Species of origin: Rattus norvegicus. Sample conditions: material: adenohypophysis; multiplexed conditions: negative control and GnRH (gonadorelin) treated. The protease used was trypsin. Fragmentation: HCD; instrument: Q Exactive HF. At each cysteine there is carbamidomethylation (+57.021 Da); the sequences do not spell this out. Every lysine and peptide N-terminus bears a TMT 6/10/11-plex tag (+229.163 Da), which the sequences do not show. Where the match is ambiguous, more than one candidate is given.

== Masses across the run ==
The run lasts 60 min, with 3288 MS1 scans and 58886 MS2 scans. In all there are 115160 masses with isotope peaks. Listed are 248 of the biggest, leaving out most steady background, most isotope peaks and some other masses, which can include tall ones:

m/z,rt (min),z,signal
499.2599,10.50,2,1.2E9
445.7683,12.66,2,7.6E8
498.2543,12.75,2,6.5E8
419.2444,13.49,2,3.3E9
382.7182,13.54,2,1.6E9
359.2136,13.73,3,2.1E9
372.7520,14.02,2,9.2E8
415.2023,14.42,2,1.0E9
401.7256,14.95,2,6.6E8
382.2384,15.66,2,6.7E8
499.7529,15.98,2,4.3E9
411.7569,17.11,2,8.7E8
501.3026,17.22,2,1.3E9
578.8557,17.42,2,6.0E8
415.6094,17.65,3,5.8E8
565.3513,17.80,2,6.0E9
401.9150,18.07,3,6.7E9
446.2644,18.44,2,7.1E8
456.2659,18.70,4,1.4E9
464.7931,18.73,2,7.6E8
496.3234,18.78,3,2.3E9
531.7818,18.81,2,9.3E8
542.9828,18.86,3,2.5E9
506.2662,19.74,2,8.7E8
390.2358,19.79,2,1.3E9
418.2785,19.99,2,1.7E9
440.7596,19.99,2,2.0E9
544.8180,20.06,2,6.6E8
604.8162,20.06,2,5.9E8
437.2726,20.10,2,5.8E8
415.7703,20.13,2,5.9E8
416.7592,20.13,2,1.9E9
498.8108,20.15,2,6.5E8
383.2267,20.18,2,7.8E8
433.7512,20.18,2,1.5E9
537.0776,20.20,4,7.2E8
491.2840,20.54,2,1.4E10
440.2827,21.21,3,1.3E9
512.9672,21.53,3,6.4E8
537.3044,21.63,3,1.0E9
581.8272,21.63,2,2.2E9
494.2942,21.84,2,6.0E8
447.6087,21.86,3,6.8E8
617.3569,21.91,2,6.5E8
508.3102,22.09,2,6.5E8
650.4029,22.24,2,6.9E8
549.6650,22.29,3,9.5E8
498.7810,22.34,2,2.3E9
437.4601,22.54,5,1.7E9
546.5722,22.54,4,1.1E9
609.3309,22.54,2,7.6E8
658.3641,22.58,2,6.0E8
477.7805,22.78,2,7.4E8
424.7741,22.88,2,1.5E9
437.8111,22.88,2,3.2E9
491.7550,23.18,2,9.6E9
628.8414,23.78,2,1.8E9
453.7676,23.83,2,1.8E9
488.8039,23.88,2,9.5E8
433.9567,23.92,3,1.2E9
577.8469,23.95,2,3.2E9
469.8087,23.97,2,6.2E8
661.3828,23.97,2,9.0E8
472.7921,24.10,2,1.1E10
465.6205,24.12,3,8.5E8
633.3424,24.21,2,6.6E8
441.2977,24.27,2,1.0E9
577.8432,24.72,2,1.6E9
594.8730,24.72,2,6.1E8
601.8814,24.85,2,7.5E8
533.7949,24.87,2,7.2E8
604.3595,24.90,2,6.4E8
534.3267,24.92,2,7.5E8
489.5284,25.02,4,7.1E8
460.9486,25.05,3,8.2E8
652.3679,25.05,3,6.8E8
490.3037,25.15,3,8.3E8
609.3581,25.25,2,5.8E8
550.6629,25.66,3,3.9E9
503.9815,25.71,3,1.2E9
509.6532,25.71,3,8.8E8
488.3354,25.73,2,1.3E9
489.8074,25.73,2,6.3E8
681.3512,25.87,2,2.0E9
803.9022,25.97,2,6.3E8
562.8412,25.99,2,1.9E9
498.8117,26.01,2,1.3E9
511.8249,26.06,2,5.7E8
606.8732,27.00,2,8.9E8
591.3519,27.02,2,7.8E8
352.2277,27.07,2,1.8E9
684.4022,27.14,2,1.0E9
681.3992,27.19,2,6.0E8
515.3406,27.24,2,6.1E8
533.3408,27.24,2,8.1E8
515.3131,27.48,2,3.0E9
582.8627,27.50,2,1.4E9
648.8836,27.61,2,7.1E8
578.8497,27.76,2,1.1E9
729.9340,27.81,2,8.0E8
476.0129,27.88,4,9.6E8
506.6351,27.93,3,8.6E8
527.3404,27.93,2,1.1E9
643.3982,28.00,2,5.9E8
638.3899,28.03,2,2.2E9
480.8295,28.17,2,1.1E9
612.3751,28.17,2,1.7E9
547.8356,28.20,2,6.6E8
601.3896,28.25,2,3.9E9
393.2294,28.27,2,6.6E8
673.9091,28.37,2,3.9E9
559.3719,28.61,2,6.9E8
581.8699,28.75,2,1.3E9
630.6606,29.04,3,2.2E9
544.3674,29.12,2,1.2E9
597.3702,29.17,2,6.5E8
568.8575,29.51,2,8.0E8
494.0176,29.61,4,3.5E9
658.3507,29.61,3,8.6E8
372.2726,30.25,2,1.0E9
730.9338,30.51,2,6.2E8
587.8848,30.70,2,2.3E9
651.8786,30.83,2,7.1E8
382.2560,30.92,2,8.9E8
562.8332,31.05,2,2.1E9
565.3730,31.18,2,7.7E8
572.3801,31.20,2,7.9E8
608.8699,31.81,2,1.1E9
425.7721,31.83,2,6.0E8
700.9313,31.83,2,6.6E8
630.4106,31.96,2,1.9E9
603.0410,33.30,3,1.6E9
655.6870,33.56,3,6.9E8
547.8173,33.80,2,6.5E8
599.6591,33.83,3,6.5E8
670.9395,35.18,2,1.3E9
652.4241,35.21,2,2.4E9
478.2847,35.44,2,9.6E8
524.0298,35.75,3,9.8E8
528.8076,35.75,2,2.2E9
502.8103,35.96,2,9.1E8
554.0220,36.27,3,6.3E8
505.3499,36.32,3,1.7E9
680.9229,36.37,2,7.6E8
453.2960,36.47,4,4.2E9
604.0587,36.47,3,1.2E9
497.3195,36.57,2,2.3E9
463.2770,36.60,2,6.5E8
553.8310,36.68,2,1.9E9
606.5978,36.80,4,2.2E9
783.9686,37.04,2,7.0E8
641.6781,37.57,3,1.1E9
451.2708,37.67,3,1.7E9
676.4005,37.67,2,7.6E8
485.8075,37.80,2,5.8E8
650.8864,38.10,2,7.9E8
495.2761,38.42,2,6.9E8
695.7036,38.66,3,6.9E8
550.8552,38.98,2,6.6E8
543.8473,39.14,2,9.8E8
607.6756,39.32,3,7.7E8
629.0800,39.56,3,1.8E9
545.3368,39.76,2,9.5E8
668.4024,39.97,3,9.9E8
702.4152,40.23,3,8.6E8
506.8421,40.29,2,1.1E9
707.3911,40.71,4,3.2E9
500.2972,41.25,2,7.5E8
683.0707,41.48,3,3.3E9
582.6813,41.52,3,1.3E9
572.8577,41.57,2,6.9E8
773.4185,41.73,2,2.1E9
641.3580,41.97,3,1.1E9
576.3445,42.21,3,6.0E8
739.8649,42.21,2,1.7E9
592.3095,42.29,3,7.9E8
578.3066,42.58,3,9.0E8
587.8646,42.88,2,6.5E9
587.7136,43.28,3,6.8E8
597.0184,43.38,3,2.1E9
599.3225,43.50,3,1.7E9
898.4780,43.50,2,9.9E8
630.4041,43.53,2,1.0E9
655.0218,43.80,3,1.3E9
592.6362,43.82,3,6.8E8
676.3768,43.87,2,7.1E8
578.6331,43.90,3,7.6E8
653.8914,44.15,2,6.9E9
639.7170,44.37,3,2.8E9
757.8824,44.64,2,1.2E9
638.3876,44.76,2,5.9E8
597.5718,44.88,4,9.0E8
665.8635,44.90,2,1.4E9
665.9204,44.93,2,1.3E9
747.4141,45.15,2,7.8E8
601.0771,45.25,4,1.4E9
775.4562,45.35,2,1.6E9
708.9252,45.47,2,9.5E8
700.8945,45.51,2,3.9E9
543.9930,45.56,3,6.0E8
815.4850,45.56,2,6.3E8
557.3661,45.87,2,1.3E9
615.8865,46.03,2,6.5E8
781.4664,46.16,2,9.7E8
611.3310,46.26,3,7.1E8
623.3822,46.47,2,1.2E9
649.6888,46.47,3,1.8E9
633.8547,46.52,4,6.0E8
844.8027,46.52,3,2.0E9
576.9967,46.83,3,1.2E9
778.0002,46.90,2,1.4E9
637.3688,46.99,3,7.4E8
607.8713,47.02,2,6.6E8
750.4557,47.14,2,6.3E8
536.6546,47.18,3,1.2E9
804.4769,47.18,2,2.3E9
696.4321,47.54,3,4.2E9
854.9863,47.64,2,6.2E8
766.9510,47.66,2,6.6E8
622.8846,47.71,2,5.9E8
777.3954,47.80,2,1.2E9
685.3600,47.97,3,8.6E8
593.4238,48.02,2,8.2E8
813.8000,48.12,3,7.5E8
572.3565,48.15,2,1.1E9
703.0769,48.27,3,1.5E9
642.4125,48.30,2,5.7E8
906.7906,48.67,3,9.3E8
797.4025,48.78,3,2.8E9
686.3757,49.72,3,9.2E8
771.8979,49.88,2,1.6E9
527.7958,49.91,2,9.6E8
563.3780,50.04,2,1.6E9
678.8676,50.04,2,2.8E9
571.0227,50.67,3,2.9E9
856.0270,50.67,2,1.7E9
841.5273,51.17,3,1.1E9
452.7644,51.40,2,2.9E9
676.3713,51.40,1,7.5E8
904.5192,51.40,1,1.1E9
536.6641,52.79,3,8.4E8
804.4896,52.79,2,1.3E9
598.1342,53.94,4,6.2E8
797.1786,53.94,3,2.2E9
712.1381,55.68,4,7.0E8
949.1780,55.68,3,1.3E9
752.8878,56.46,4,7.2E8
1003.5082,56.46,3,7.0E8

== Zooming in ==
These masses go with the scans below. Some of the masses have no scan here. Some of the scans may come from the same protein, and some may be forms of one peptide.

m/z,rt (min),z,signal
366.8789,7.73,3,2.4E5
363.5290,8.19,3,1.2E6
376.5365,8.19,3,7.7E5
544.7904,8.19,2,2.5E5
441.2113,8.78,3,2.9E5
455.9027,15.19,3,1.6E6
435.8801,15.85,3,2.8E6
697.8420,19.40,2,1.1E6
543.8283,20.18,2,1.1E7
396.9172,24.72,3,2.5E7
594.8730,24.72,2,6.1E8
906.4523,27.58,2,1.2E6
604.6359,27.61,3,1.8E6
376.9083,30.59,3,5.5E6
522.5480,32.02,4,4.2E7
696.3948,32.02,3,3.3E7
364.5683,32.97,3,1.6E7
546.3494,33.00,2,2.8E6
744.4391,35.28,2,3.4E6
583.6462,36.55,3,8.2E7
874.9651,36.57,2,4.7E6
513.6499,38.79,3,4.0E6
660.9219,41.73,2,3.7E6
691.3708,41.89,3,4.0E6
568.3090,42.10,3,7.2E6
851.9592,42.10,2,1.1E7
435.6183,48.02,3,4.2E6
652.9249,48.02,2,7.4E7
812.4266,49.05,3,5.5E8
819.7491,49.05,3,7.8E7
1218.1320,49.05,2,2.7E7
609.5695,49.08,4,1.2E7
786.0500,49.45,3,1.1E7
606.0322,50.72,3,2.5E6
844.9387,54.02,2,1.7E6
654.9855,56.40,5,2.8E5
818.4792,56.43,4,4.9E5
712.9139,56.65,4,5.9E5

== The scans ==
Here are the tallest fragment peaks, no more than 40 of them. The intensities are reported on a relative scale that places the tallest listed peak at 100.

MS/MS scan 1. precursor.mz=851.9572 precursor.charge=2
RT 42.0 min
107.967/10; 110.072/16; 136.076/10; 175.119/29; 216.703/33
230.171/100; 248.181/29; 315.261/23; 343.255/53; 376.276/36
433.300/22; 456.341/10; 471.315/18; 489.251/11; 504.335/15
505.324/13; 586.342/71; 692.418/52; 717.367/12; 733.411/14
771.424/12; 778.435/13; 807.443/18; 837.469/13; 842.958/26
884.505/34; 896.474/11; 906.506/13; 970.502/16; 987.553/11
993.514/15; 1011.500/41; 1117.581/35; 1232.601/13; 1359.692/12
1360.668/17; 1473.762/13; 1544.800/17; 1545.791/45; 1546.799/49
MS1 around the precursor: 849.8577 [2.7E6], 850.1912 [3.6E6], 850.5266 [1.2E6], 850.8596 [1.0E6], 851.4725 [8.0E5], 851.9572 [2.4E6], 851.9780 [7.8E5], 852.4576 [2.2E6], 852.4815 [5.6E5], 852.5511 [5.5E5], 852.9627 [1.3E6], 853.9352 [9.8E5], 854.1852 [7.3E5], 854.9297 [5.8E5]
Ion assignments: 136.076 [imm Y], 230.171 [tag ion], 315.261 [a1], 343.255 [b1], 376.276 [y1], 433.300 [y2], 471.315 [b2], 504.335 [y3], 586.342 [b3], 692.418 [y5], 733.411 [b4], 807.443 [y6], 842.958 [precursor-H2O++], 896.474 [b5], 970.502 [y7], 1011.500 [b6], 1117.581 [y8], 1232.601 [y9], 1360.668 [y10]
Peptide matches:
1. LQDFYDSTAGK | very high, 99%
Source protein: 5'-deoxynucleotidase HDDC2 (Hddc2, A6JUR8)

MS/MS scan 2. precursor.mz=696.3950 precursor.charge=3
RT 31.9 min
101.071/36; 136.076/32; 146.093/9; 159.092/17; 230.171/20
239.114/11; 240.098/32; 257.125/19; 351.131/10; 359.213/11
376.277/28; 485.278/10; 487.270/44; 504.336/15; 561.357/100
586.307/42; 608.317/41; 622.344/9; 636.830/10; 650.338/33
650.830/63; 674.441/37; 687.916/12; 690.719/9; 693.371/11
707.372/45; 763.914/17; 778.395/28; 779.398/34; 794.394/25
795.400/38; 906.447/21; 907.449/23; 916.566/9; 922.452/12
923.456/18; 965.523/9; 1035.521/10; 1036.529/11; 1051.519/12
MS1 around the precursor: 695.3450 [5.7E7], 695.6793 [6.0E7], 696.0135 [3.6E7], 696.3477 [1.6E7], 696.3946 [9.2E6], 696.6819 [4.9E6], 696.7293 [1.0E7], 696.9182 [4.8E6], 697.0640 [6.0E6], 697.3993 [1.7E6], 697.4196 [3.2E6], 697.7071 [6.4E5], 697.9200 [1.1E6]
Ion assignments: 101.071 [imm Q], 230.171 [tag ion], 376.277 [y1], 485.278 [b6++], 504.336 [y2], 561.357 [y3], 586.307 [b8++], 650.830 [b9++], 674.441 [y4], 690.719 [precursor-NH3+++], 707.372 [b10++], 763.914 [b11++], 916.566 [y6]
Peptide matches:
1. RHIFGESDELIGQK | very high, 99%
Source protein: Triosephosphate isomerase (Tpi1, P48500)

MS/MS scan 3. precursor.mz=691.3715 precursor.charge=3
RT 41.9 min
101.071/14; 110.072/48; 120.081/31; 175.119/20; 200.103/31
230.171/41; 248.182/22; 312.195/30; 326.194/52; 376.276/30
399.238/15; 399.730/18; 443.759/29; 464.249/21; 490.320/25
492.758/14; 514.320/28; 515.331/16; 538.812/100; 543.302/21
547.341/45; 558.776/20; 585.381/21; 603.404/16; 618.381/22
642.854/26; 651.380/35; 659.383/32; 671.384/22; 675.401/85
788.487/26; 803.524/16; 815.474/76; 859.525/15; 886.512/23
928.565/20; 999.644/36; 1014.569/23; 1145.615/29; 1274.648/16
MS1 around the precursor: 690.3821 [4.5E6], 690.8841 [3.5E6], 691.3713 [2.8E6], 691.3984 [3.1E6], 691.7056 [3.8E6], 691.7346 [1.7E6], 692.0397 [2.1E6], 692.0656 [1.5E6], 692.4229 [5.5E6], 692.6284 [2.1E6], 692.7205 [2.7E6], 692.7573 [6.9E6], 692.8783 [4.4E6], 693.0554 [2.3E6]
Ion assignments: 101.071 [imm Q], 110.072 [imm H], 120.081 [imm F], 175.119 [y1], 230.171 [tag ion], 326.194 [b5++], 399.238 [y7-H2O++], 399.730 [b6++], 464.249 [b7++], 492.758 [b8++], 514.320 [b4], 515.331 [y4], 651.380 [b5], 815.474 [y7], 928.565 [y8], 1145.615 [y10], 1274.648 [y11]
Peptide matches:
1. LGGGHFEGCISNVLVQR | very high, 99%
Source protein: Laminin subunit alpha 3 (Lama3, A0A1B0GWM3)
Looks chimeric with: ELITEAQAQAIGAGNK (3+, m/z 691.40): 376.276 [y1], 490.320 [y2], 547.341 [y3], 585.381 [b3], 618.381 [y4], 675.401 [y5], 788.487 [y6], 859.525 [y7], 886.512 [b6], 1014.569 [b7]

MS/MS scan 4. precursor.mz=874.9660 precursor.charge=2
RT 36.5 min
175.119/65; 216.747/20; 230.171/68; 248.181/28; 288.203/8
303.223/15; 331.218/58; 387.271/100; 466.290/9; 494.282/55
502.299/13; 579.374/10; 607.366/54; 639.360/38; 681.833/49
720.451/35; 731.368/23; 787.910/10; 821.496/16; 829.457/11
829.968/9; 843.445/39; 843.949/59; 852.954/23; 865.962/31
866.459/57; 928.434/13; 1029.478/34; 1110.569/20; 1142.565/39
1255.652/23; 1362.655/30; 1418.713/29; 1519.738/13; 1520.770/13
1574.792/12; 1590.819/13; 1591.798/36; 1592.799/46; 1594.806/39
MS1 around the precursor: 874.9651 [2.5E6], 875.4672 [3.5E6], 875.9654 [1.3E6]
Ion assignments: 175.119 [y1], 230.171 [tag ion], 288.203 [y2], 303.223 [a1], 331.218 [b1], 387.271 [y3], 466.290 [a2], 494.282 [b2], 502.299 [y4], 579.374 [a3], 607.366 [b3], 639.360 [y5], 681.833 [b9++], 720.451 [b4], 731.368 [b10++], 787.910 [b11++], 821.496 [b5], 865.962 [precursor-H2O++], 866.459 [precursor-NH3++], 928.434 [y7], 1029.478 [y8], 1110.569 [b7], 1142.565 [y9], 1255.652 [y10], 1362.655 [b9], 1418.713 [y11]
Peptide matches:
1. TYILTCEHDVLR | very high, 99%
Source protein: Neutral cholesterol ester hydrolase 1 (Nceh1, B2GV54)

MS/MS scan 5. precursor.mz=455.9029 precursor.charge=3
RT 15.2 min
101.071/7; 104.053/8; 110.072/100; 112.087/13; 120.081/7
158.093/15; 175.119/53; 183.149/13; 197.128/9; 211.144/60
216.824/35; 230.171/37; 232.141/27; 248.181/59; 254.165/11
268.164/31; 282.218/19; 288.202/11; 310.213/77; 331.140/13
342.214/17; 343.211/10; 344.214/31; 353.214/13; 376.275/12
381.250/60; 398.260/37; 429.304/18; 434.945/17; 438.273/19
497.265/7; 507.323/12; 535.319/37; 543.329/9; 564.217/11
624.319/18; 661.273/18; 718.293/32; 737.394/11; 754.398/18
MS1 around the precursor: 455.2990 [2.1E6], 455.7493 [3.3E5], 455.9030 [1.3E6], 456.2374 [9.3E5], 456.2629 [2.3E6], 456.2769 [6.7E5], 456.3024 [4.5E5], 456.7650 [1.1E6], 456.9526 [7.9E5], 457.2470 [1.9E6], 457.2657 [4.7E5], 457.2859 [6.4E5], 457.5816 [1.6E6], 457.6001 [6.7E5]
Ion assignments: 110.072 [imm H], 112.087 [imm R-NH3], 158.093 [y1-NH3], 175.119 [y1], 230.171 [tag ion], 232.141 [y2], 268.164 [b3++], 331.140 [y6++], 344.214 [b5-H2O++], 353.214 [b5++], 398.260 [b2], 507.323 [a3], 535.319 [b3], 564.217 [y5], 661.273 [y6], 718.293 [y7]
Peptide matches:
1. PAHLGPCGDGR | very high, 99%
Source protein: Tetratricopeptide repeat protein 5 (Ttc5, Q5BK48)

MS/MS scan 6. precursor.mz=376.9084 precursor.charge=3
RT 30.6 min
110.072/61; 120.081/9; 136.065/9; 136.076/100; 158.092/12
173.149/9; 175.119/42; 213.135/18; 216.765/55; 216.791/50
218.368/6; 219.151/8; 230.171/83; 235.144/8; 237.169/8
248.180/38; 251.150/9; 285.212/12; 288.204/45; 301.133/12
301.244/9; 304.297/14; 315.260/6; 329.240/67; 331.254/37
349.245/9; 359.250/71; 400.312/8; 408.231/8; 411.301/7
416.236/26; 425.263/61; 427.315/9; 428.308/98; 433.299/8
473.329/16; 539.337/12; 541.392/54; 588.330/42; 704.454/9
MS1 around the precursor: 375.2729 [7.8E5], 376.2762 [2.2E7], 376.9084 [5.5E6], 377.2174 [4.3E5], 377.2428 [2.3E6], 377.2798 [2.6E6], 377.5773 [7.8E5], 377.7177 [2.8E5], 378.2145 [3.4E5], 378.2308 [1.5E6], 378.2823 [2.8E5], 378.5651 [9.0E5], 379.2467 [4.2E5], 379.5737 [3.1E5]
Ion assignments: 110.072 [imm H], 136.076 [imm Y], 158.092 [y1-NH3], 175.119 [y1], 213.135 [y3++], 230.171 [tag ion], 251.150 [internal HL], 288.204 [y2], 301.133 [internal YH], 301.244 [a1], 329.240 [b1], 400.312 [a2], 425.263 [y3], 428.308 [b2], 541.392 [b3], 588.330 [y4], 704.454 [b4]
Peptide matches:
1. VVIYHLR | very high, 99%
Source protein: Nuclear receptor 2C2-associated protein (Nr2c2ap, A6KA87)

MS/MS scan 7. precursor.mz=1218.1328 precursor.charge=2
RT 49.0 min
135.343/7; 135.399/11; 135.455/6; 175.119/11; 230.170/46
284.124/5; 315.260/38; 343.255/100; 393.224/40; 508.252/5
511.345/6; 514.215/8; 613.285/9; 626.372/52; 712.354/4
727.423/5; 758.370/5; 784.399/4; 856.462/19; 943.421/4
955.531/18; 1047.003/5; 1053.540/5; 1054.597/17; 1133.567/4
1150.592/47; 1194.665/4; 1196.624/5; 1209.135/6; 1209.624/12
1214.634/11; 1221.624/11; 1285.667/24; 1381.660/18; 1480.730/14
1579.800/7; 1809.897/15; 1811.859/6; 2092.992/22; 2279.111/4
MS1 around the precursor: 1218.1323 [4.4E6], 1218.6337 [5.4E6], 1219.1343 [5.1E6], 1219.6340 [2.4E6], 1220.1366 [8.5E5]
Ion assignments: 175.119 [y1], 230.170 [tag ion], 284.124 [internal PAD], 315.260 [a1], 343.255 [b1], 393.224 [y3], 508.252 [y4], 511.345 [b3], 514.215 [internal PADTE], 613.285 [internal PADTEV], 626.372 [b4], 727.423 [b5], 784.399 [y6], 856.462 [b6], 955.531 [b7], 1047.003 [y19++], 1053.540 [y9], 1054.597 [b8], 1133.567 [y10-NH3], 1150.592 [y10], 1196.624 [b9-H2O], 1209.624 [precursor-NH3++], 1214.634 [b9], 1221.624 [y11], 1285.667 [b10], 1381.660 [y12], 1480.730 [y13], 1579.800 [y14], 1809.897 [y16], 2092.992 [y19]
Peptide matches:
1. LPADTEVVCAPPTAYIDFAR | very high, 99%
Source protein: Triosephosphate isomerase (Tpi1, P48500)

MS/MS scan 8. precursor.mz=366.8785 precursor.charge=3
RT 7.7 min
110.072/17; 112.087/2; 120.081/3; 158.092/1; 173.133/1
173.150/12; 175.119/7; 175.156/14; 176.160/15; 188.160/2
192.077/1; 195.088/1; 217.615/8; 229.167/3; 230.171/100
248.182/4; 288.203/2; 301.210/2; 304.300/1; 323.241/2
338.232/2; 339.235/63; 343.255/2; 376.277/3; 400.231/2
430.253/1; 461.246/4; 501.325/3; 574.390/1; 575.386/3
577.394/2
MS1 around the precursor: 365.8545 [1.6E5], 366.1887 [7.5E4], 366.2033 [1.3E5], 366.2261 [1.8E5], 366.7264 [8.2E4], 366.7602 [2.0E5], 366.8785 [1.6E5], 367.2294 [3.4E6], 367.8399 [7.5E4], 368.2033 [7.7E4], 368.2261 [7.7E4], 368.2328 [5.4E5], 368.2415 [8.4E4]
Ion assignments: 110.072 [imm H], 112.087 [imm R-NH3], 158.092 [y1-NH3], 175.119 [y1], 230.171 [tag ion], 343.255 [b1], 461.246 [y4], 501.325 [b3]
Peptide matches:
1. ITGHSAQR | low, 55%
Source protein: SPG11 vesicle trafficking associated, spatacsin (Spg11, A0A0G2JZP7), if the peptide is right

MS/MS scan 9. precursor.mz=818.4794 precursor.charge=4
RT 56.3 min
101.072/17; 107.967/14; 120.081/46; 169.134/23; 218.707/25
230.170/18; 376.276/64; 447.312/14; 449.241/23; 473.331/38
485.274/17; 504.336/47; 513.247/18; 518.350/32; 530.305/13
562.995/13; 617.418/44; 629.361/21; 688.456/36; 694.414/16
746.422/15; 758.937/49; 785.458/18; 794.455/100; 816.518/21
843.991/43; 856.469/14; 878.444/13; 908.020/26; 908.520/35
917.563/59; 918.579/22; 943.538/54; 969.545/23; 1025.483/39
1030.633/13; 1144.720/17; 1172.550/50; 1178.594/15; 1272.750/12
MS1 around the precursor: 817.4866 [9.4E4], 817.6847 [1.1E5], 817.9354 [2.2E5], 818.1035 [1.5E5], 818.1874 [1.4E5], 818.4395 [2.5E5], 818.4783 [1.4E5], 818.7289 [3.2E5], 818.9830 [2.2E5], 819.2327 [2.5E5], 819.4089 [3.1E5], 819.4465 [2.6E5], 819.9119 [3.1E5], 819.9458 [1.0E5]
Ion assignments: 101.072 [imm Q], 230.170 [tag ion], 376.276 [y1], 504.336 [y2], 617.418 [y3], 629.361 [b8-NH3++], 688.456 [y4], 694.414 [b9++], 758.937 [b10++], 794.455 [b11++], 816.518 [y5], 843.991 [b12++], 908.020 [b13++], 908.520 [b13++ isotope], 917.563 [y6], 943.538 [b14++], 1272.750 [y9]
Peptide matches:
1. TKEEVAGTLEAVQAIQNITQALQK | very high, 99%
Source protein: F-BAR domain only protein 2 (Fcho2, D3ZYR1)

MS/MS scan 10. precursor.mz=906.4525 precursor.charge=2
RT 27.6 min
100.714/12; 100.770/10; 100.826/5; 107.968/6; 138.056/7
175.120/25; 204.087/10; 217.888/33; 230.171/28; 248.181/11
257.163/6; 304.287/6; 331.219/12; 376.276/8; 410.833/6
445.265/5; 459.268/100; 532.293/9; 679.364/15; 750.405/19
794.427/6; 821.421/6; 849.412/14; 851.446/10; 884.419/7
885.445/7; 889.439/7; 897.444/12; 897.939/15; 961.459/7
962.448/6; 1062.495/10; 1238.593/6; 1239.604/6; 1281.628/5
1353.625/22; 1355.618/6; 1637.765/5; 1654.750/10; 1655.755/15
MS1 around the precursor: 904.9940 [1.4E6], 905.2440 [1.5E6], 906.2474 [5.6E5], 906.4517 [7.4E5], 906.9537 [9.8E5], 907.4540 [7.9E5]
Ion assignments: 175.120 [y1], 230.171 [tag ion], 257.163 [y2-NH3], 331.219 [b1], 445.265 [b2], 459.268 [y5], 532.293 [b3], 679.364 [b4], 750.405 [b5], 851.446 [b6], 897.444 [precursor-H2O++], 897.939 [precursor-NH3++], 961.459 [y10], 1062.495 [y11], 1238.593 [b10], 1239.604 [b10 isotope], 1353.625 [b11], 1637.765 [b15]
Peptide matches:
1. TNSFATGCAVDGGAVR | very high, 99%
Source protein: Laminin subunit alpha 3 (Lama3, A0A1B0GWM3)

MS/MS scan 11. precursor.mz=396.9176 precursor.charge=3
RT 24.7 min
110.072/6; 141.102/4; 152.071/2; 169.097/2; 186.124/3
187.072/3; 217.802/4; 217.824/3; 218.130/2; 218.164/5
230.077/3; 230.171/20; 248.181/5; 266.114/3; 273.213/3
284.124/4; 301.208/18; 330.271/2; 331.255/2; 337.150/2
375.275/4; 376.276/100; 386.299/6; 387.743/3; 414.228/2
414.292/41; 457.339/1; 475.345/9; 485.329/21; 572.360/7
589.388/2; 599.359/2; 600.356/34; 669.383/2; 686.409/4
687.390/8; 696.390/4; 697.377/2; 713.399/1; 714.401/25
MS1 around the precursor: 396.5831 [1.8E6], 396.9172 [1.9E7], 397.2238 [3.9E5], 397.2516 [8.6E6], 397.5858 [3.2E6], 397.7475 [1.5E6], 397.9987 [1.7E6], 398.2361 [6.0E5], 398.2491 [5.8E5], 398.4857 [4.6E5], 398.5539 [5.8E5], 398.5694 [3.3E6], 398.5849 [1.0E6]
Ion assignments: 187.072 [internal AD], 230.077 [internal DN], 230.171 [tag ion], 273.213 [a1], 301.208 [b1], 376.276 [y1], 386.299 [a2], 414.292 [b2], 457.339 [a3], 475.345 [y2], 485.329 [b3], 572.360 [y3-NH3], 589.388 [y3], 600.356 [b4], 686.409 [y4-H2O], 687.390 [y4-NH3], 696.390 [b5-H2O], 697.377 [b5-NH3], 714.401 [b5]
Peptide matches:
1. AIADNVK | very high, 98%
Source protein: Triosephosphate isomerase (Tpi1, P48500)

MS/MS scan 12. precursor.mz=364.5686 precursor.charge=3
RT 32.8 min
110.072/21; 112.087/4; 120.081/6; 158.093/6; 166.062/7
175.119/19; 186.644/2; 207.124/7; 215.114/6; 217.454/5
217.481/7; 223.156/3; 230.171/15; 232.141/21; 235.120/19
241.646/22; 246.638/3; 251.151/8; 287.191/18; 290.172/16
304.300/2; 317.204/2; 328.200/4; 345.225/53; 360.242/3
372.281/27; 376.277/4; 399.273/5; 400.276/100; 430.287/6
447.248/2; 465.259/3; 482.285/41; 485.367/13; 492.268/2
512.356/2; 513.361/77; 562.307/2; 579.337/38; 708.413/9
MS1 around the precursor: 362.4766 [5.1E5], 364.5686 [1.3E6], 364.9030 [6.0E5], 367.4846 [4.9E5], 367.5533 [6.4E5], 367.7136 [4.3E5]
Ion assignments: 110.072 [imm H], 112.087 [imm R-NH3], 158.093 [y1-NH3], 175.119 [y1], 207.124 [internal PH-CO], 215.114 [y2-NH3], 223.156 [internal HL-CO], 230.171 [tag ion], 232.141 [y2], 235.120 [internal PH], 241.646 [y4++], 251.151 [internal HL], 287.191 [b1], 290.172 [y5++], 328.200 [y3-NH3], 345.225 [y3], 372.281 [a2], 400.276 [b2], 465.259 [y4-NH3], 482.285 [y4], 485.367 [a3], 513.361 [b3], 562.307 [y5-NH3], 579.337 [y5]
Peptide matches:
1. GLIPHLGR | very high, 99%
Source protein: Laminin subunit alpha 3 (Lama3, A0A1B0GWM3)

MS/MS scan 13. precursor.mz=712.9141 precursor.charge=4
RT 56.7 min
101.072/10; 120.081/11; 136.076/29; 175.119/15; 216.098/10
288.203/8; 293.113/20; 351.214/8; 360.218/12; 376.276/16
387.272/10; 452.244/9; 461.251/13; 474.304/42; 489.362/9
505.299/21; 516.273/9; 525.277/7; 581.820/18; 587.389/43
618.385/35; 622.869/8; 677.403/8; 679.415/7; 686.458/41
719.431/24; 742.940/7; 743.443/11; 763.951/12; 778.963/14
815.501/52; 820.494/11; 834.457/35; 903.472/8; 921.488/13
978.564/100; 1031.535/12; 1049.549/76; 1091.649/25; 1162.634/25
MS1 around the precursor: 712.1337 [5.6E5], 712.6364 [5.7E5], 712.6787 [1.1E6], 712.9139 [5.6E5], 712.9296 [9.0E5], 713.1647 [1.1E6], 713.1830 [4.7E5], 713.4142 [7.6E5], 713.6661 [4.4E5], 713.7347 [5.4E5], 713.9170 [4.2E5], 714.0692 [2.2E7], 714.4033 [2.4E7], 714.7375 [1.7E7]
Ion assignments: 101.072 [imm Q], 376.276 [y1], 489.362 [y2], 719.431 [y11++]
Peptide matches:
1. ADPAALMASLQLLPSPTPNLEIK | low, 60%
Source protein: Retinal dehydrogenase 2 (Aldh1a2, Q63639), if the peptide is right

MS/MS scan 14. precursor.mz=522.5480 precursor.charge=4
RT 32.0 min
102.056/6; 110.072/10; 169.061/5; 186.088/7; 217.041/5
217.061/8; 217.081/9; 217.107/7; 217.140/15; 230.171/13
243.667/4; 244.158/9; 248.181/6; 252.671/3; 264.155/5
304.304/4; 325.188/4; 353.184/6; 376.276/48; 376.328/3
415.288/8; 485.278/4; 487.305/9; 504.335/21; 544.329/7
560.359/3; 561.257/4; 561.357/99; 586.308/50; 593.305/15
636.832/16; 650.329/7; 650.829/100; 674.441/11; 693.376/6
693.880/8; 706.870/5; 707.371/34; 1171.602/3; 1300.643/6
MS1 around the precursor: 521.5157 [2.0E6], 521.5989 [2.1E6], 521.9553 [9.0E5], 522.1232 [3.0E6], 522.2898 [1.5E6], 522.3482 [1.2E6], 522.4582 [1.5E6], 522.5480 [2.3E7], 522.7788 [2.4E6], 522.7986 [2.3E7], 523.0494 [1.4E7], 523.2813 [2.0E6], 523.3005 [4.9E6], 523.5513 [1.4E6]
The same neutral mass as scan 2, in a different charge state and at about the same time. Recurring here: that scan's b6++, b8++, b9++, b10++, y1, y2, y3 and y4.
Ion assignments: 102.056 [imm E], 110.072 [imm H], 186.088 [internal GQ], 217.081 [internal ES], 230.171 [tag ion], 244.158 [y2-NH3++], 252.671 [y2++], 376.276 [y1], 485.278 [b6++], 487.305 [y2-NH3], 504.335 [y2], 544.329 [y3-NH3], 561.357 [y3], 586.308 [b8++], 650.829 [b9++], 674.441 [y4], 707.371 [b10++], 1171.602 [b8], 1300.643 [b9]
Peptide matches:
1. RHIFGESDELIGQK | very high, 99%
Source protein: Triosephosphate isomerase (Tpi1, P48500)

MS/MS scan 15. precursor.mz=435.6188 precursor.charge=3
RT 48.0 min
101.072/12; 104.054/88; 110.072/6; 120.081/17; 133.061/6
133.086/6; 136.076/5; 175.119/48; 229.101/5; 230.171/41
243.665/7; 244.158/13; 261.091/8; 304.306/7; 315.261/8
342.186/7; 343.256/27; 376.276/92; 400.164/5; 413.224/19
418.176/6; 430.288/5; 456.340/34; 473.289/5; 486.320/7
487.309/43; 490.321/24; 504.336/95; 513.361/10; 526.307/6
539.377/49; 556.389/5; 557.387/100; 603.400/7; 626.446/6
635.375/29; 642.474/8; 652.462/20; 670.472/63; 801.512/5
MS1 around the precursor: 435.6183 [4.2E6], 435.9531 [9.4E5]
Ion assignments: 101.072 [imm Q], 104.054 [imm M], 230.171 [tag ion], 244.158 [y2-NH3++], 315.261 [a1], 343.256 [b1], 376.276 [y1], 456.340 [b2], 473.289 [y6-NH3++], 487.309 [y2-NH3], 504.336 [y2], 539.377 [b3-H2O], 557.387 [b3], 635.375 [y3], 642.474 [a4], 652.462 [b4-H2O], 670.472 [b4], 801.512 [b5]
Peptide matches:
1. LLTLMQK | very high, 99%
Source protein: Uridine 5'-monophosphate synthase (Umps, A0ABK0M2N2)

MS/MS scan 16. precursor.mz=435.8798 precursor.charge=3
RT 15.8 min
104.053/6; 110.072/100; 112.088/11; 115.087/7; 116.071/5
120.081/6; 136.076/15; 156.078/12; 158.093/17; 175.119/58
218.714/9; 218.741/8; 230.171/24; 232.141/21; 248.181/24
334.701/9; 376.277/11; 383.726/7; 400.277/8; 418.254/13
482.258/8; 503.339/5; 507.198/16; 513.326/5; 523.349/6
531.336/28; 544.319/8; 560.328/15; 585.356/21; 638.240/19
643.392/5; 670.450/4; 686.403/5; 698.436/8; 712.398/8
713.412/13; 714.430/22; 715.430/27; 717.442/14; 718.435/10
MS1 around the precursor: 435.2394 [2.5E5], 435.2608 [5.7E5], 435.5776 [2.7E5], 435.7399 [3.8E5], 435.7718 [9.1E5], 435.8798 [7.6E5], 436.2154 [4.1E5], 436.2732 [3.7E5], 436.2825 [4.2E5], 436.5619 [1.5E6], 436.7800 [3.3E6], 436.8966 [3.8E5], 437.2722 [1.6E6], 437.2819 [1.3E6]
Ion assignments: 104.053 [imm M], 110.072 [imm H], 112.088 [imm R-NH3], 158.093 [y1-NH3], 175.119 [y1], 230.171 [tag ion], 232.141 [y2], 334.701 [b4++], 418.254 [b2], 503.339 [a3], 507.198 [y4], 513.326 [b3-H2O], 531.336 [b3], 638.240 [y5]
Peptide matches:
1. TSLHMCDGR | very high, 99%
Source protein: Heparan-sulfate 6-O-sulfotransferase (Hs6st3, A0A8I5ZN51)

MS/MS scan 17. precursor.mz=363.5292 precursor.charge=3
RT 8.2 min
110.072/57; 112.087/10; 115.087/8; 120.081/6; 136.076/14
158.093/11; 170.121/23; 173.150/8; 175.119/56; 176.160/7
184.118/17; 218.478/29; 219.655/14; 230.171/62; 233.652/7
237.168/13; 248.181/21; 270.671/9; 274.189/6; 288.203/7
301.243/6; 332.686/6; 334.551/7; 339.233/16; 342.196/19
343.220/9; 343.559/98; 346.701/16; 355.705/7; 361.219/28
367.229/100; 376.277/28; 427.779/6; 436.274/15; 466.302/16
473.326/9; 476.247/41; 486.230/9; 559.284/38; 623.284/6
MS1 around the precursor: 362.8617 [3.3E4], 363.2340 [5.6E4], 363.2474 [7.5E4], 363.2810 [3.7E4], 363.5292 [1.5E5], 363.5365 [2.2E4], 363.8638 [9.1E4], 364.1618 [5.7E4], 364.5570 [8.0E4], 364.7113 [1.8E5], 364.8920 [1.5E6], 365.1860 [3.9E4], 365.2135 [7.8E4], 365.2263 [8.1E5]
Ion assignments: 110.072 [imm H], 112.087 [imm R-NH3], 158.093 [y1-NH3], 175.119 [y1], 184.118 [b1++], 230.171 [tag ion], 233.652 [b2++], 274.189 [y2], 339.233 [a1], 342.196 [precursor-CH4SO+++], 361.219 [y3], 367.229 [b1], 466.302 [b2], 476.247 [y4], 559.284 [y5-CH4SO], 623.284 [y5]
Peptide matches:
1. HVM(+15.99)DSVR | very high, 99%
Source protein: Tetratricopeptide repeat protein 5 (Ttc5, Q5BK48)

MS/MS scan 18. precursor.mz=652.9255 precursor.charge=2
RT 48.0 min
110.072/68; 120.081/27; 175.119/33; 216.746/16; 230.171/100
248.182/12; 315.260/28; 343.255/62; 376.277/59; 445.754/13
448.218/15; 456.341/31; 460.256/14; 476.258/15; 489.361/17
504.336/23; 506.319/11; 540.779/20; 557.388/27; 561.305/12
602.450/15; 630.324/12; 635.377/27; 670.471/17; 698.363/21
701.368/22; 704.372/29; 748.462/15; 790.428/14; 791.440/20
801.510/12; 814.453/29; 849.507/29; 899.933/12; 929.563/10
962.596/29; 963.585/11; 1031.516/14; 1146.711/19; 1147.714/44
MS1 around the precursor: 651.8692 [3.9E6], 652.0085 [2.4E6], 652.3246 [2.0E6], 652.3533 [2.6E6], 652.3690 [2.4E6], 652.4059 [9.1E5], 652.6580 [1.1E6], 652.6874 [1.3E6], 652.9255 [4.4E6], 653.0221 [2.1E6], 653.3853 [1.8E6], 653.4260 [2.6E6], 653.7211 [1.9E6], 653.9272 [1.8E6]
Same neutral mass as scan 15, in a different charge state and at about the same time. Recurring here: scan 15's b1, b2, b3, b4, b5, y1, y2 and y3.
Ion assignments: 230.171 [tag ion], 315.260 [a1], 343.255 [b1], 376.277 [y1], 456.341 [b2], 504.336 [y2], 557.388 [b3], 635.377 [y3], 670.471 [b4], 748.462 [y4], 801.510 [b5], 849.507 [y5], 929.563 [b6], 962.596 [y6]
Peptide matches:
1. LLTLMQK | very high, 99%
Source protein: Uridine 5'-monophosphate synthase (Umps, A0ABK0M2N2)

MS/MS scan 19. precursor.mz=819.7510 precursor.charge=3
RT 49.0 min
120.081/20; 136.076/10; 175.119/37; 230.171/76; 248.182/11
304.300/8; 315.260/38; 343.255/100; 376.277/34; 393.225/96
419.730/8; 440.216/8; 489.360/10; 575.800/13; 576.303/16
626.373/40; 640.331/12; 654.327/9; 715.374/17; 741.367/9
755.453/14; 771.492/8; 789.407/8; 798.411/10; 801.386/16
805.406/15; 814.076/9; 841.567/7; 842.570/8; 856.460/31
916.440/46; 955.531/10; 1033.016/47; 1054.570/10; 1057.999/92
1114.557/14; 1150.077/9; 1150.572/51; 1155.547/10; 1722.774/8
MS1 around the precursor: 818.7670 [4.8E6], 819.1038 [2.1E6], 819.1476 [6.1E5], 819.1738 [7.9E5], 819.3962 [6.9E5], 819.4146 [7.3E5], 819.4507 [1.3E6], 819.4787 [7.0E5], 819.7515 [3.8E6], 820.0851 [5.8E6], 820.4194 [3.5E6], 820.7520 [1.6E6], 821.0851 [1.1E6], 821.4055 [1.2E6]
Ion assignments: none made
Peptide matches: unassigned

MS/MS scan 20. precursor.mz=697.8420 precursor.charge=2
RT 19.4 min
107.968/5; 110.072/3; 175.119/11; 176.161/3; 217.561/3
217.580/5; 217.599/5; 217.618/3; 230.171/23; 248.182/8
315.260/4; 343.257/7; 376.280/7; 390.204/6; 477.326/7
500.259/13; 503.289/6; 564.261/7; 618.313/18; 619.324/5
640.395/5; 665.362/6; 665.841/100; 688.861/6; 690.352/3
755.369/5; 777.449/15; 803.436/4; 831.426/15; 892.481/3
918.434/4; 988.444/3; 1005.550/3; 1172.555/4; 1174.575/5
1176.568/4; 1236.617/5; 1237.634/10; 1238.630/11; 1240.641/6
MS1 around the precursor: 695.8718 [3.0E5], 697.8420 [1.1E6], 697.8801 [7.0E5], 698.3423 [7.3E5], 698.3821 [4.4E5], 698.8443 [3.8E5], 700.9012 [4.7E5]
Ion assignments: 175.119 [y1], 230.171 [tag ion], 315.260 [a1], 343.257 [b1], 500.259 [y5-CH4SO], 503.289 [b2], 564.261 [y5], 665.841 [precursor-CH4SO++], 803.436 [a5], 831.426 [b5]
Peptide matches:
1. LCVNDM(+15.99)GGQR | high, 90%
Source protein: Sema domain, immunoglobulin domain (Ig), short basic domain, secreted, (Semaphorin) 3E (Predicted) (Sema3e, A6K5F8)

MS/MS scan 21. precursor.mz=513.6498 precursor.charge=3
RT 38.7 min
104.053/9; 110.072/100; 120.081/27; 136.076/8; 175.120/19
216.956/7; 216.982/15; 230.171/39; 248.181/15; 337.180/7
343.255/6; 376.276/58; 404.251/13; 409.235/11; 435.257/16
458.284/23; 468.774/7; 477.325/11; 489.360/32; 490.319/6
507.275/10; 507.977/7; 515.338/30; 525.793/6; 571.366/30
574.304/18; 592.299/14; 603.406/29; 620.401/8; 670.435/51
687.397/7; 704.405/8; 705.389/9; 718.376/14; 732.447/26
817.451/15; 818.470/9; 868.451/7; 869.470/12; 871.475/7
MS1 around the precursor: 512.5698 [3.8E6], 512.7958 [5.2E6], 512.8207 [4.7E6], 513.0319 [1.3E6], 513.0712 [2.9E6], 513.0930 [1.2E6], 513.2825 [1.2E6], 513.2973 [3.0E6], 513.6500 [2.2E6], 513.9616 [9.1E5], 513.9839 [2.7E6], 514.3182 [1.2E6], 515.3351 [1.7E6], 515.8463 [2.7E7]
Ion assignments: 110.072 [imm H], 230.171 [tag ion], 343.255 [b1], 376.276 [y1], 404.251 [b5++], 435.257 [y5++], 458.284 [b2], 468.774 [b6++], 489.360 [y2], 507.977 [precursor-NH3+++], 525.793 [b7++], 571.366 [b3], 603.406 [y3], 670.435 [b4], 732.447 [y4]
Peptide matches:
1. LDIVHENLK | very high, 99%
Source protein: Cyclin-dependent kinase 17 (Cdk17, O35831)

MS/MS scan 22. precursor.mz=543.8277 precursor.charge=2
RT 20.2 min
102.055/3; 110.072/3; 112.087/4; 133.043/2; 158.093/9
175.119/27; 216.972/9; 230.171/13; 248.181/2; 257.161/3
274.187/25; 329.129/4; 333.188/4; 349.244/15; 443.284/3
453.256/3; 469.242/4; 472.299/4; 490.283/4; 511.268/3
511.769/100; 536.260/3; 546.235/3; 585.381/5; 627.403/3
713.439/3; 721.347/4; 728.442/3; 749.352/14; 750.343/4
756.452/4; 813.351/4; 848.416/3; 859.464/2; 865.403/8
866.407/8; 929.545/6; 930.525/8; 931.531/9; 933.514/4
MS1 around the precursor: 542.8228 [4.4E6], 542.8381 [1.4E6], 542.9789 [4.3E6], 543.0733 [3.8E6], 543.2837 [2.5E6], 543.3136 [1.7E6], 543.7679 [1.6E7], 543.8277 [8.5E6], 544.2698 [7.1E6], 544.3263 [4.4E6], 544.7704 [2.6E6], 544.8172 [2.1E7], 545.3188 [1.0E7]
Ion assignments: 102.055 [imm E], 112.087 [imm R-NH3], 158.093 [y1-NH3], 175.119 [y1], 230.171 [tag ion], 472.299 [b2], 585.381 [b3], 713.439 [b4], 728.442 [y6]
Peptide matches:
1. ELIQQAR | high, 90%
Source protein: Laminin subunit alpha 3 (Lama3, A0A1B0GWM3)

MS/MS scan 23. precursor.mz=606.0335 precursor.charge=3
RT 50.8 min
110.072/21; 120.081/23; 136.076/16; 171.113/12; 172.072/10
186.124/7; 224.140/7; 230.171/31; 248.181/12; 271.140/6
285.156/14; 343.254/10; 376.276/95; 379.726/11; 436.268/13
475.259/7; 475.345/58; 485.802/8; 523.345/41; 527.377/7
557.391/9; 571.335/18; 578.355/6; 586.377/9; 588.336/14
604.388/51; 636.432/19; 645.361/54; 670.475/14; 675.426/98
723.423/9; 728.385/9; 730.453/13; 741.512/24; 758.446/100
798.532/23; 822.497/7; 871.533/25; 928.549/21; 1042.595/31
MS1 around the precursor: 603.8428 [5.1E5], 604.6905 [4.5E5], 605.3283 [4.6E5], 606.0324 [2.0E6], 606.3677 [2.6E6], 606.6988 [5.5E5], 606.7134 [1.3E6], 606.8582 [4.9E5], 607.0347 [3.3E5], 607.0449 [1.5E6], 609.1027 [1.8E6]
Ion assignments: 171.113 [internal LG], 172.072 [internal GN], 230.171 [tag ion], 271.140 [internal GNV], 285.156 [internal LGN], 376.276 [y1], 475.259 [b2], 475.345 [y2], 586.377 [y3-H2O], 588.336 [b3], 604.388 [y3], 645.361 [b4], 675.426 [y4], 730.453 [a5], 758.446 [b5], 871.533 [b6], 928.549 [b7], 1042.595 [b8]
Peptide matches:
1. NMLGLLGNVAEVK | very high, 99%
Source protein: Zyg-11 related, cell cycle regulator (Zer1, A0ABK0LLN4)

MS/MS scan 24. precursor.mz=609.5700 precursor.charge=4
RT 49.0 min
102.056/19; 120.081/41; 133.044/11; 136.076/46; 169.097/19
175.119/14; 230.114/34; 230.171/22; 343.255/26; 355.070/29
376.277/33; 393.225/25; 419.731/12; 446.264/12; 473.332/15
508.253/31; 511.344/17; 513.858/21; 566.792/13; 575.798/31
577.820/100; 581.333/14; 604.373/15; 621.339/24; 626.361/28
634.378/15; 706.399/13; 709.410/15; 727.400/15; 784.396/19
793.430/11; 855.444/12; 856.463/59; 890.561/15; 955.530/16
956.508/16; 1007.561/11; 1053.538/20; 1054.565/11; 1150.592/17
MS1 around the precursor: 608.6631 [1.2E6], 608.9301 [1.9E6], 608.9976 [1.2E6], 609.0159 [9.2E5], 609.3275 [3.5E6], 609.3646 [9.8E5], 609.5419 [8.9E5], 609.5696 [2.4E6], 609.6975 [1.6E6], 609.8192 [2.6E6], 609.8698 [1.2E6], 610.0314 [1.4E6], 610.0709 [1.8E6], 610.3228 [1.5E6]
Same neutral mass as scan 7, at another charge and at about the same time. Recurring here: that scan's b6, b7, y1, y3, y4, y6, y9 and y10.
Ion assignments: 102.056 [imm E], 120.081 [imm F], 133.044 [imm C(cam)], 136.076 [imm Y], 169.097 [internal PA], 175.119 [y1], 230.171 [tag ion], 343.255 [b1], 393.225 [y3], 508.253 [y4], 511.344 [b3], 566.792 [y10-H2O++], 575.798 [y10++], 621.339 [y5], 709.410 [b5-H2O], 784.396 [y6], 855.444 [y7], 856.463 [b6], 955.530 [b7], 1053.538 [y9], 1150.592 [y10]
Peptide matches:
1. LPADTEVVCAPPTAYIDFAR | very high, 99%
Source protein: Triosephosphate isomerase (Tpi1, P48500)

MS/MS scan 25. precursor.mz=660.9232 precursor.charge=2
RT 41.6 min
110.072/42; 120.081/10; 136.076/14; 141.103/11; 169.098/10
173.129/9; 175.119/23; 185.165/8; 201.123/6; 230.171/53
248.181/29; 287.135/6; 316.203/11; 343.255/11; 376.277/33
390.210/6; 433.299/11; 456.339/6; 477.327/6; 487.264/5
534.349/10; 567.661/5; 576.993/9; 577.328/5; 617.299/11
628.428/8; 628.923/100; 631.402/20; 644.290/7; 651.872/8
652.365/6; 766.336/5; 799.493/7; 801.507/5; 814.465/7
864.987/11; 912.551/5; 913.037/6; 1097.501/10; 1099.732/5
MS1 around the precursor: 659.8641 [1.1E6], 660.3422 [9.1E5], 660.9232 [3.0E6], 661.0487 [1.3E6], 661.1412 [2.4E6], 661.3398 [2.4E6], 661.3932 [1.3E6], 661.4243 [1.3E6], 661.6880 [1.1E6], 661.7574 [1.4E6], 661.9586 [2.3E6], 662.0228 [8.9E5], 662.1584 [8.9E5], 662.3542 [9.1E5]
Ion assignments: 120.081 [imm F], 230.171 [tag ion], 343.255 [b1], 376.277 [y1], 433.299 [y2], 456.339 [b2]
Peptide matches:
1. LLFERGK | low, 60%

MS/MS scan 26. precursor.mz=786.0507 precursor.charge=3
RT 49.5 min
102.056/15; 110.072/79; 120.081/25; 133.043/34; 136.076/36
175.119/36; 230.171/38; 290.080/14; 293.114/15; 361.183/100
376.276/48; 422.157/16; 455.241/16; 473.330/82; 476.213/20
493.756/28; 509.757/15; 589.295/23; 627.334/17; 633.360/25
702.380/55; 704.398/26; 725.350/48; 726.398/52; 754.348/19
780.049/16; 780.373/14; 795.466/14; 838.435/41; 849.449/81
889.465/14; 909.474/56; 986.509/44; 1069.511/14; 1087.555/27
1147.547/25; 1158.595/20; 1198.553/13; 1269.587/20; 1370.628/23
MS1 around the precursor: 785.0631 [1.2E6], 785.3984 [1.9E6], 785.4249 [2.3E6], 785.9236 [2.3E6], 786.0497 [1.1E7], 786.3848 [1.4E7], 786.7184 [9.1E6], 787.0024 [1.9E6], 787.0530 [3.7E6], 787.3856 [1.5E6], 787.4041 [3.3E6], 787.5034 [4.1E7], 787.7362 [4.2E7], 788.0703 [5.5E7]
Ion assignments: 102.056 [imm E], 110.072 [imm H], 120.081 [imm F], 133.043 [imm C(cam)], 175.119 [y1], 230.171 [tag ion], 290.080 [internal CE], 361.183 [y3], 476.213 [y4], 493.756 [y8++], 589.295 [y5], 702.380 [y6], 725.350 [b4], 754.348 [b11++], 780.049 [precursor-H2O+++], 780.373 [precursor-NH3+++], 838.435 [b5], 849.449 [y7], 909.474 [b6], 986.509 [y8], 1069.511 [b7], 1087.555 [y9], 1158.595 [y10], 1198.553 [b8], 1269.587 [b9], 1370.628 [b10]
Peptide matches:
1. FSCTLACEATHFLIDGER | very high, 99%
Source protein: Laminin subunit alpha 3 (Lama3, A0A1B0GWM3)

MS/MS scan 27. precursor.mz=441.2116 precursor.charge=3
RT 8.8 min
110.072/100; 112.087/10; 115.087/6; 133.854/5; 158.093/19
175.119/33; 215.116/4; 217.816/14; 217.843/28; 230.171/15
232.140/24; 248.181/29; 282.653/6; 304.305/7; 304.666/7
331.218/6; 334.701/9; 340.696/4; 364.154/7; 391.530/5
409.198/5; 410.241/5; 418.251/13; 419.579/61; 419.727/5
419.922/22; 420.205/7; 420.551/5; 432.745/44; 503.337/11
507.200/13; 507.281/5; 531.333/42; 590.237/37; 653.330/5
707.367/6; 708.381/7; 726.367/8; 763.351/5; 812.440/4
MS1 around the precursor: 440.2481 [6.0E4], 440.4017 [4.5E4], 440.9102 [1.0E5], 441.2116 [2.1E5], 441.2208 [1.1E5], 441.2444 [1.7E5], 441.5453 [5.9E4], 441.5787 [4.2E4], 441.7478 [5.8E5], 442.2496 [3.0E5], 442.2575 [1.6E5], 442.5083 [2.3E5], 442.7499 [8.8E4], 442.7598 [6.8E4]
Relative to scan 16, the neutral mass is about 16.00 Da heavier. Recurring here: that scan's b2, b3, b4++, y1, y2 and y4.
Ion assignments: 110.072 [imm H], 112.087 [imm R-NH3], 158.093 [y1-NH3], 175.119 [y1], 215.116 [y2-NH3], 230.171 [tag ion], 232.140 [y2], 331.218 [b1], 334.701 [b4++], 418.251 [b2], 503.337 [a3], 507.200 [y4], 531.333 [b3], 590.237 [y5-CH4SO]
Peptide matches:
1. TSLHM(+15.99)CDGR | very high, 99%
Source protein: Heparan-sulfate 6-O-sulfotransferase (Hs6st3, A0A8I5ZN51)

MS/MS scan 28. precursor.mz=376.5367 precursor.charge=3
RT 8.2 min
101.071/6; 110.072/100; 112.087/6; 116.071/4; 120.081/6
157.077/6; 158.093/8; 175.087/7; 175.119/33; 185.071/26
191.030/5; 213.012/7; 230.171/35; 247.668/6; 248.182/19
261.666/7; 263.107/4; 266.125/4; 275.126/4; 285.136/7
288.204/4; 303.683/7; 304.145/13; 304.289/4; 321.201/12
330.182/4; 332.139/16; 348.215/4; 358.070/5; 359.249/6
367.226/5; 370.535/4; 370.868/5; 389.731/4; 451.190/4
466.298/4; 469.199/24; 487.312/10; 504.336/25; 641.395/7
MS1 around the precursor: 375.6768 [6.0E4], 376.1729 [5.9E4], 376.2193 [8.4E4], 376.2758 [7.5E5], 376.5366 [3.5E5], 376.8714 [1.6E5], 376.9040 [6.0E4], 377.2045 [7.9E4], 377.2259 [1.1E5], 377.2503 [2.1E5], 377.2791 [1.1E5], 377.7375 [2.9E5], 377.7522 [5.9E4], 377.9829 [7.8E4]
Ion assignments: none made
Peptide matches: no reliable match

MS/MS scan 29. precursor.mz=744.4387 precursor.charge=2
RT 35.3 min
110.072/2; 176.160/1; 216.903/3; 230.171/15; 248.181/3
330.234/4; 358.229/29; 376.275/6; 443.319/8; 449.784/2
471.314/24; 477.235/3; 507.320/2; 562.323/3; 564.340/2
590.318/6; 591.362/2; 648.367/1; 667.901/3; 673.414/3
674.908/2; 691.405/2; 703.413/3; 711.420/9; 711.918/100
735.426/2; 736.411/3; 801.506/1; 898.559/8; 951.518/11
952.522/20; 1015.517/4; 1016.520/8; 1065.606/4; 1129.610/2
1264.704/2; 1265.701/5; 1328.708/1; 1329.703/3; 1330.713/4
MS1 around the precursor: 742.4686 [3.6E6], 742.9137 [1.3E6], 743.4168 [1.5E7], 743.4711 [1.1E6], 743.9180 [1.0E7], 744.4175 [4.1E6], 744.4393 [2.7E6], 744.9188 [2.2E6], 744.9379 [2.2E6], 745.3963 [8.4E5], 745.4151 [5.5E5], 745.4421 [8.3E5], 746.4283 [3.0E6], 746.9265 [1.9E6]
Ion assignments: 230.171 [tag ion], 376.275 [y1], 449.784 [y6++], 477.235 [b2], 562.323 [a3], 590.318 [b3], 591.362 [y3], 735.426 [precursor-H2O++], 801.506 [y5], 898.559 [y6]
Peptide matches:
1. SCLPPLNTK | high, 90%
Source protein: Laminin subunit alpha 3 (Lama3, A0A1B0GWM3)

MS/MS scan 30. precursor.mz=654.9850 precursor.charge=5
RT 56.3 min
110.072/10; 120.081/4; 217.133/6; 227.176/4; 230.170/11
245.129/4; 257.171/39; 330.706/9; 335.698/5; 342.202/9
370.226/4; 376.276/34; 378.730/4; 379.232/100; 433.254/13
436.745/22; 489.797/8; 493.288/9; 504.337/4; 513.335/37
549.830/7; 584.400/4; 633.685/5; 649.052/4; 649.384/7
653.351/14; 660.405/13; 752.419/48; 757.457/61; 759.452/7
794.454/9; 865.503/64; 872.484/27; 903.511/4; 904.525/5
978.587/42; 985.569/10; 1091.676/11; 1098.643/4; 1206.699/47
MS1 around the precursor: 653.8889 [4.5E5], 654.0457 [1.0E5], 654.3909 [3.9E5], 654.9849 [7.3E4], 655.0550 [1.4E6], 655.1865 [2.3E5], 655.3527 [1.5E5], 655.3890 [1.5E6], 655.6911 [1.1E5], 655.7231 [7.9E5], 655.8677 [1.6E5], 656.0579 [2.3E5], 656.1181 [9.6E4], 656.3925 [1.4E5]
The same neutral mass as scan 9, in a different charge state and at about the same time. Shared peaks include that scan's b11++, y1 and y2.
Ion assignments: 230.170 [tag ion], 376.276 [y1], 504.337 [y2], 549.830 [b6-H2O++], 794.454 [b11++], 1098.643 [b6-H2O]
Peptide matches:
1. TKEEVAGTLEAVQAIQNITQALQK | low, 60%
Source protein: F-BAR domain only protein 2 (Fcho2, D3ZYR1), if the peptide is right
Looks chimeric with: FFEVILIDPFHK (3+, m/z 655.05): 513.335 [y2], 653.351 [b3], 660.405 [y3], 752.419 [b4], 757.457 [y4], 865.503 [b5], 872.484 [y5], 978.587 [b6], 985.569 [y6], 1091.676 [b7], 1206.699 [b8]

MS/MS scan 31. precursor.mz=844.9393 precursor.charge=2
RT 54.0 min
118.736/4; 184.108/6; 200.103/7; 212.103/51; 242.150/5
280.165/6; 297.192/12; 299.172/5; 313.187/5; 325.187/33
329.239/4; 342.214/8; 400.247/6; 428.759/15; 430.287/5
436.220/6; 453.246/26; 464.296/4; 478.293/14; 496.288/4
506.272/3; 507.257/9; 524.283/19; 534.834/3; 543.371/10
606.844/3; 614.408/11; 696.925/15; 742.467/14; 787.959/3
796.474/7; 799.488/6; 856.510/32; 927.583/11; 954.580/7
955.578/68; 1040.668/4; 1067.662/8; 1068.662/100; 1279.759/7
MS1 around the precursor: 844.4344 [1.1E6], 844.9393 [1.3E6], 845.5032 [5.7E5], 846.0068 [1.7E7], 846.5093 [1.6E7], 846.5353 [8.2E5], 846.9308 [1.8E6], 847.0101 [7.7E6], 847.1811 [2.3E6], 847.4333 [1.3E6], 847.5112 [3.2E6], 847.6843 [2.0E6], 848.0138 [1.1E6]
Ion assignments: none made
Peptide matches: no confident match

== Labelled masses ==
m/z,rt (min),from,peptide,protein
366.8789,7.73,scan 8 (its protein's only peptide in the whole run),ITGHSAQR (uncertain),"Spg11, if the peptide is right (rests on one peptide)"
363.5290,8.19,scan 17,HVM(+15.99)DSVR,Ttc5
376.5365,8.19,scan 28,unknown,-
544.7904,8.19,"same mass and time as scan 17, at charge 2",HVM(+15.99)DSVR,Ttc5
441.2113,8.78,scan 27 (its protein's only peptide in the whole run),TSLHM(+15.99)CDGR,Hs6st3 (rests on one peptide)
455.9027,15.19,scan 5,PAHLGPCGDGR,Ttc5
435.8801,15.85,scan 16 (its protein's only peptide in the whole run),TSLHMCDGR,Hs6st3 (rests on one peptide)
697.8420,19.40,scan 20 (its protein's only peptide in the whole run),LCVNDM(+15.99)GGQR,Sema3e (rests on one peptide)
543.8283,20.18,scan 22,ELIQQAR,Lama3
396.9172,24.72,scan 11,AIADNVK,Tpi1
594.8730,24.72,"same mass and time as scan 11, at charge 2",AIADNVK,Tpi1
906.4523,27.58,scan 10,TNSFATGCAVDGGAVR,Lama3
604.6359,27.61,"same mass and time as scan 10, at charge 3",TNSFATGCAVDGGAVR,Lama3
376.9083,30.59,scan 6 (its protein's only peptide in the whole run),VVIYHLR,Nr2c2ap (rests on one peptide)
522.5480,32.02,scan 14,RHIFGESDELIGQK,Tpi1
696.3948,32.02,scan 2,RHIFGESDELIGQK,Tpi1
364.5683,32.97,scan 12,GLIPHLGR,Lama3
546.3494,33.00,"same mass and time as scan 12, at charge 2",GLIPHLGR,Lama3
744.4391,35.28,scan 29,SCLPPLNTK,Lama3
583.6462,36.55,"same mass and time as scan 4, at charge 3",TYILTCEHDVLR,Nceh1
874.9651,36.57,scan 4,TYILTCEHDVLR,Nceh1
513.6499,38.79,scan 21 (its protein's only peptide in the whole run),LDIVHENLK,Cdk17 (rests on one peptide)
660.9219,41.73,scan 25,LLFERGK (uncertain),-
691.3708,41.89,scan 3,LGGGHFEGCISNVLVQR,Lama3
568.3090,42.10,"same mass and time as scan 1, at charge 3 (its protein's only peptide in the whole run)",LQDFYDSTAGK,Hddc2 (rests on one peptide)
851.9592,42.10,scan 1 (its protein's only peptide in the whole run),LQDFYDSTAGK,Hddc2 (rests on one peptide)
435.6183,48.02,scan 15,LLTLMQK,Umps
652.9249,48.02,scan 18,LLTLMQK,Umps
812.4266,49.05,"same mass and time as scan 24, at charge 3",LPADTEVVCAPPTAYIDFAR,Tpi1
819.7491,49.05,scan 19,unknown,-
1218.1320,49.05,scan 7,LPADTEVVCAPPTAYIDFAR,Tpi1
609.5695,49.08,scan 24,LPADTEVVCAPPTAYIDFAR,Tpi1
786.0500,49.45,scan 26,FSCTLACEATHFLIDGER,Lama3
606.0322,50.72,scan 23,NMLGLLGNVAEVK,Zer1
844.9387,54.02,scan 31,unknown,-
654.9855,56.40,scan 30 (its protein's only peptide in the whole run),TKEEVAGTLEAVQAIQNITQALQK (uncertain),"Fcho2, if the peptide is right (rests on one peptide)"
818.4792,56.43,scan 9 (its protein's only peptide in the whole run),TKEEVAGTLEAVQAIQNITQALQK,Fcho2 (rests on one peptide)
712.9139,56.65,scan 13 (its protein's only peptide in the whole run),ADPAALMASLQLLPSPTPNLEIK (uncertain),"Aldh1a2, if the peptide is right (rests on one peptide)"

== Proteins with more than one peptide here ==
- Scans 2, 7, 11, 14 and 24: 3 peptides of Triosephosphate isomerase (Tpi1, P48500). These scans cover residues 34-53, 100-113 and 150-156 of its 249 residues.
- Scans 3, 10, 12, 22, 26 and 29: 6 peptides of Laminin subunit alpha 3 (Lama3, A0A1B0GWM3). These scans cover residues 901-918, 1118-1125, 1738-1753, 2374-2380, 2886-2902 and 2973-2981 of its 3333 residues.
- Scans 5 and 17: 2 peptides of Tetratricopeptide repeat protein 5 (Ttc5, Q5BK48). These scans cover residues 160-166 and 298-308 of its 440 residues.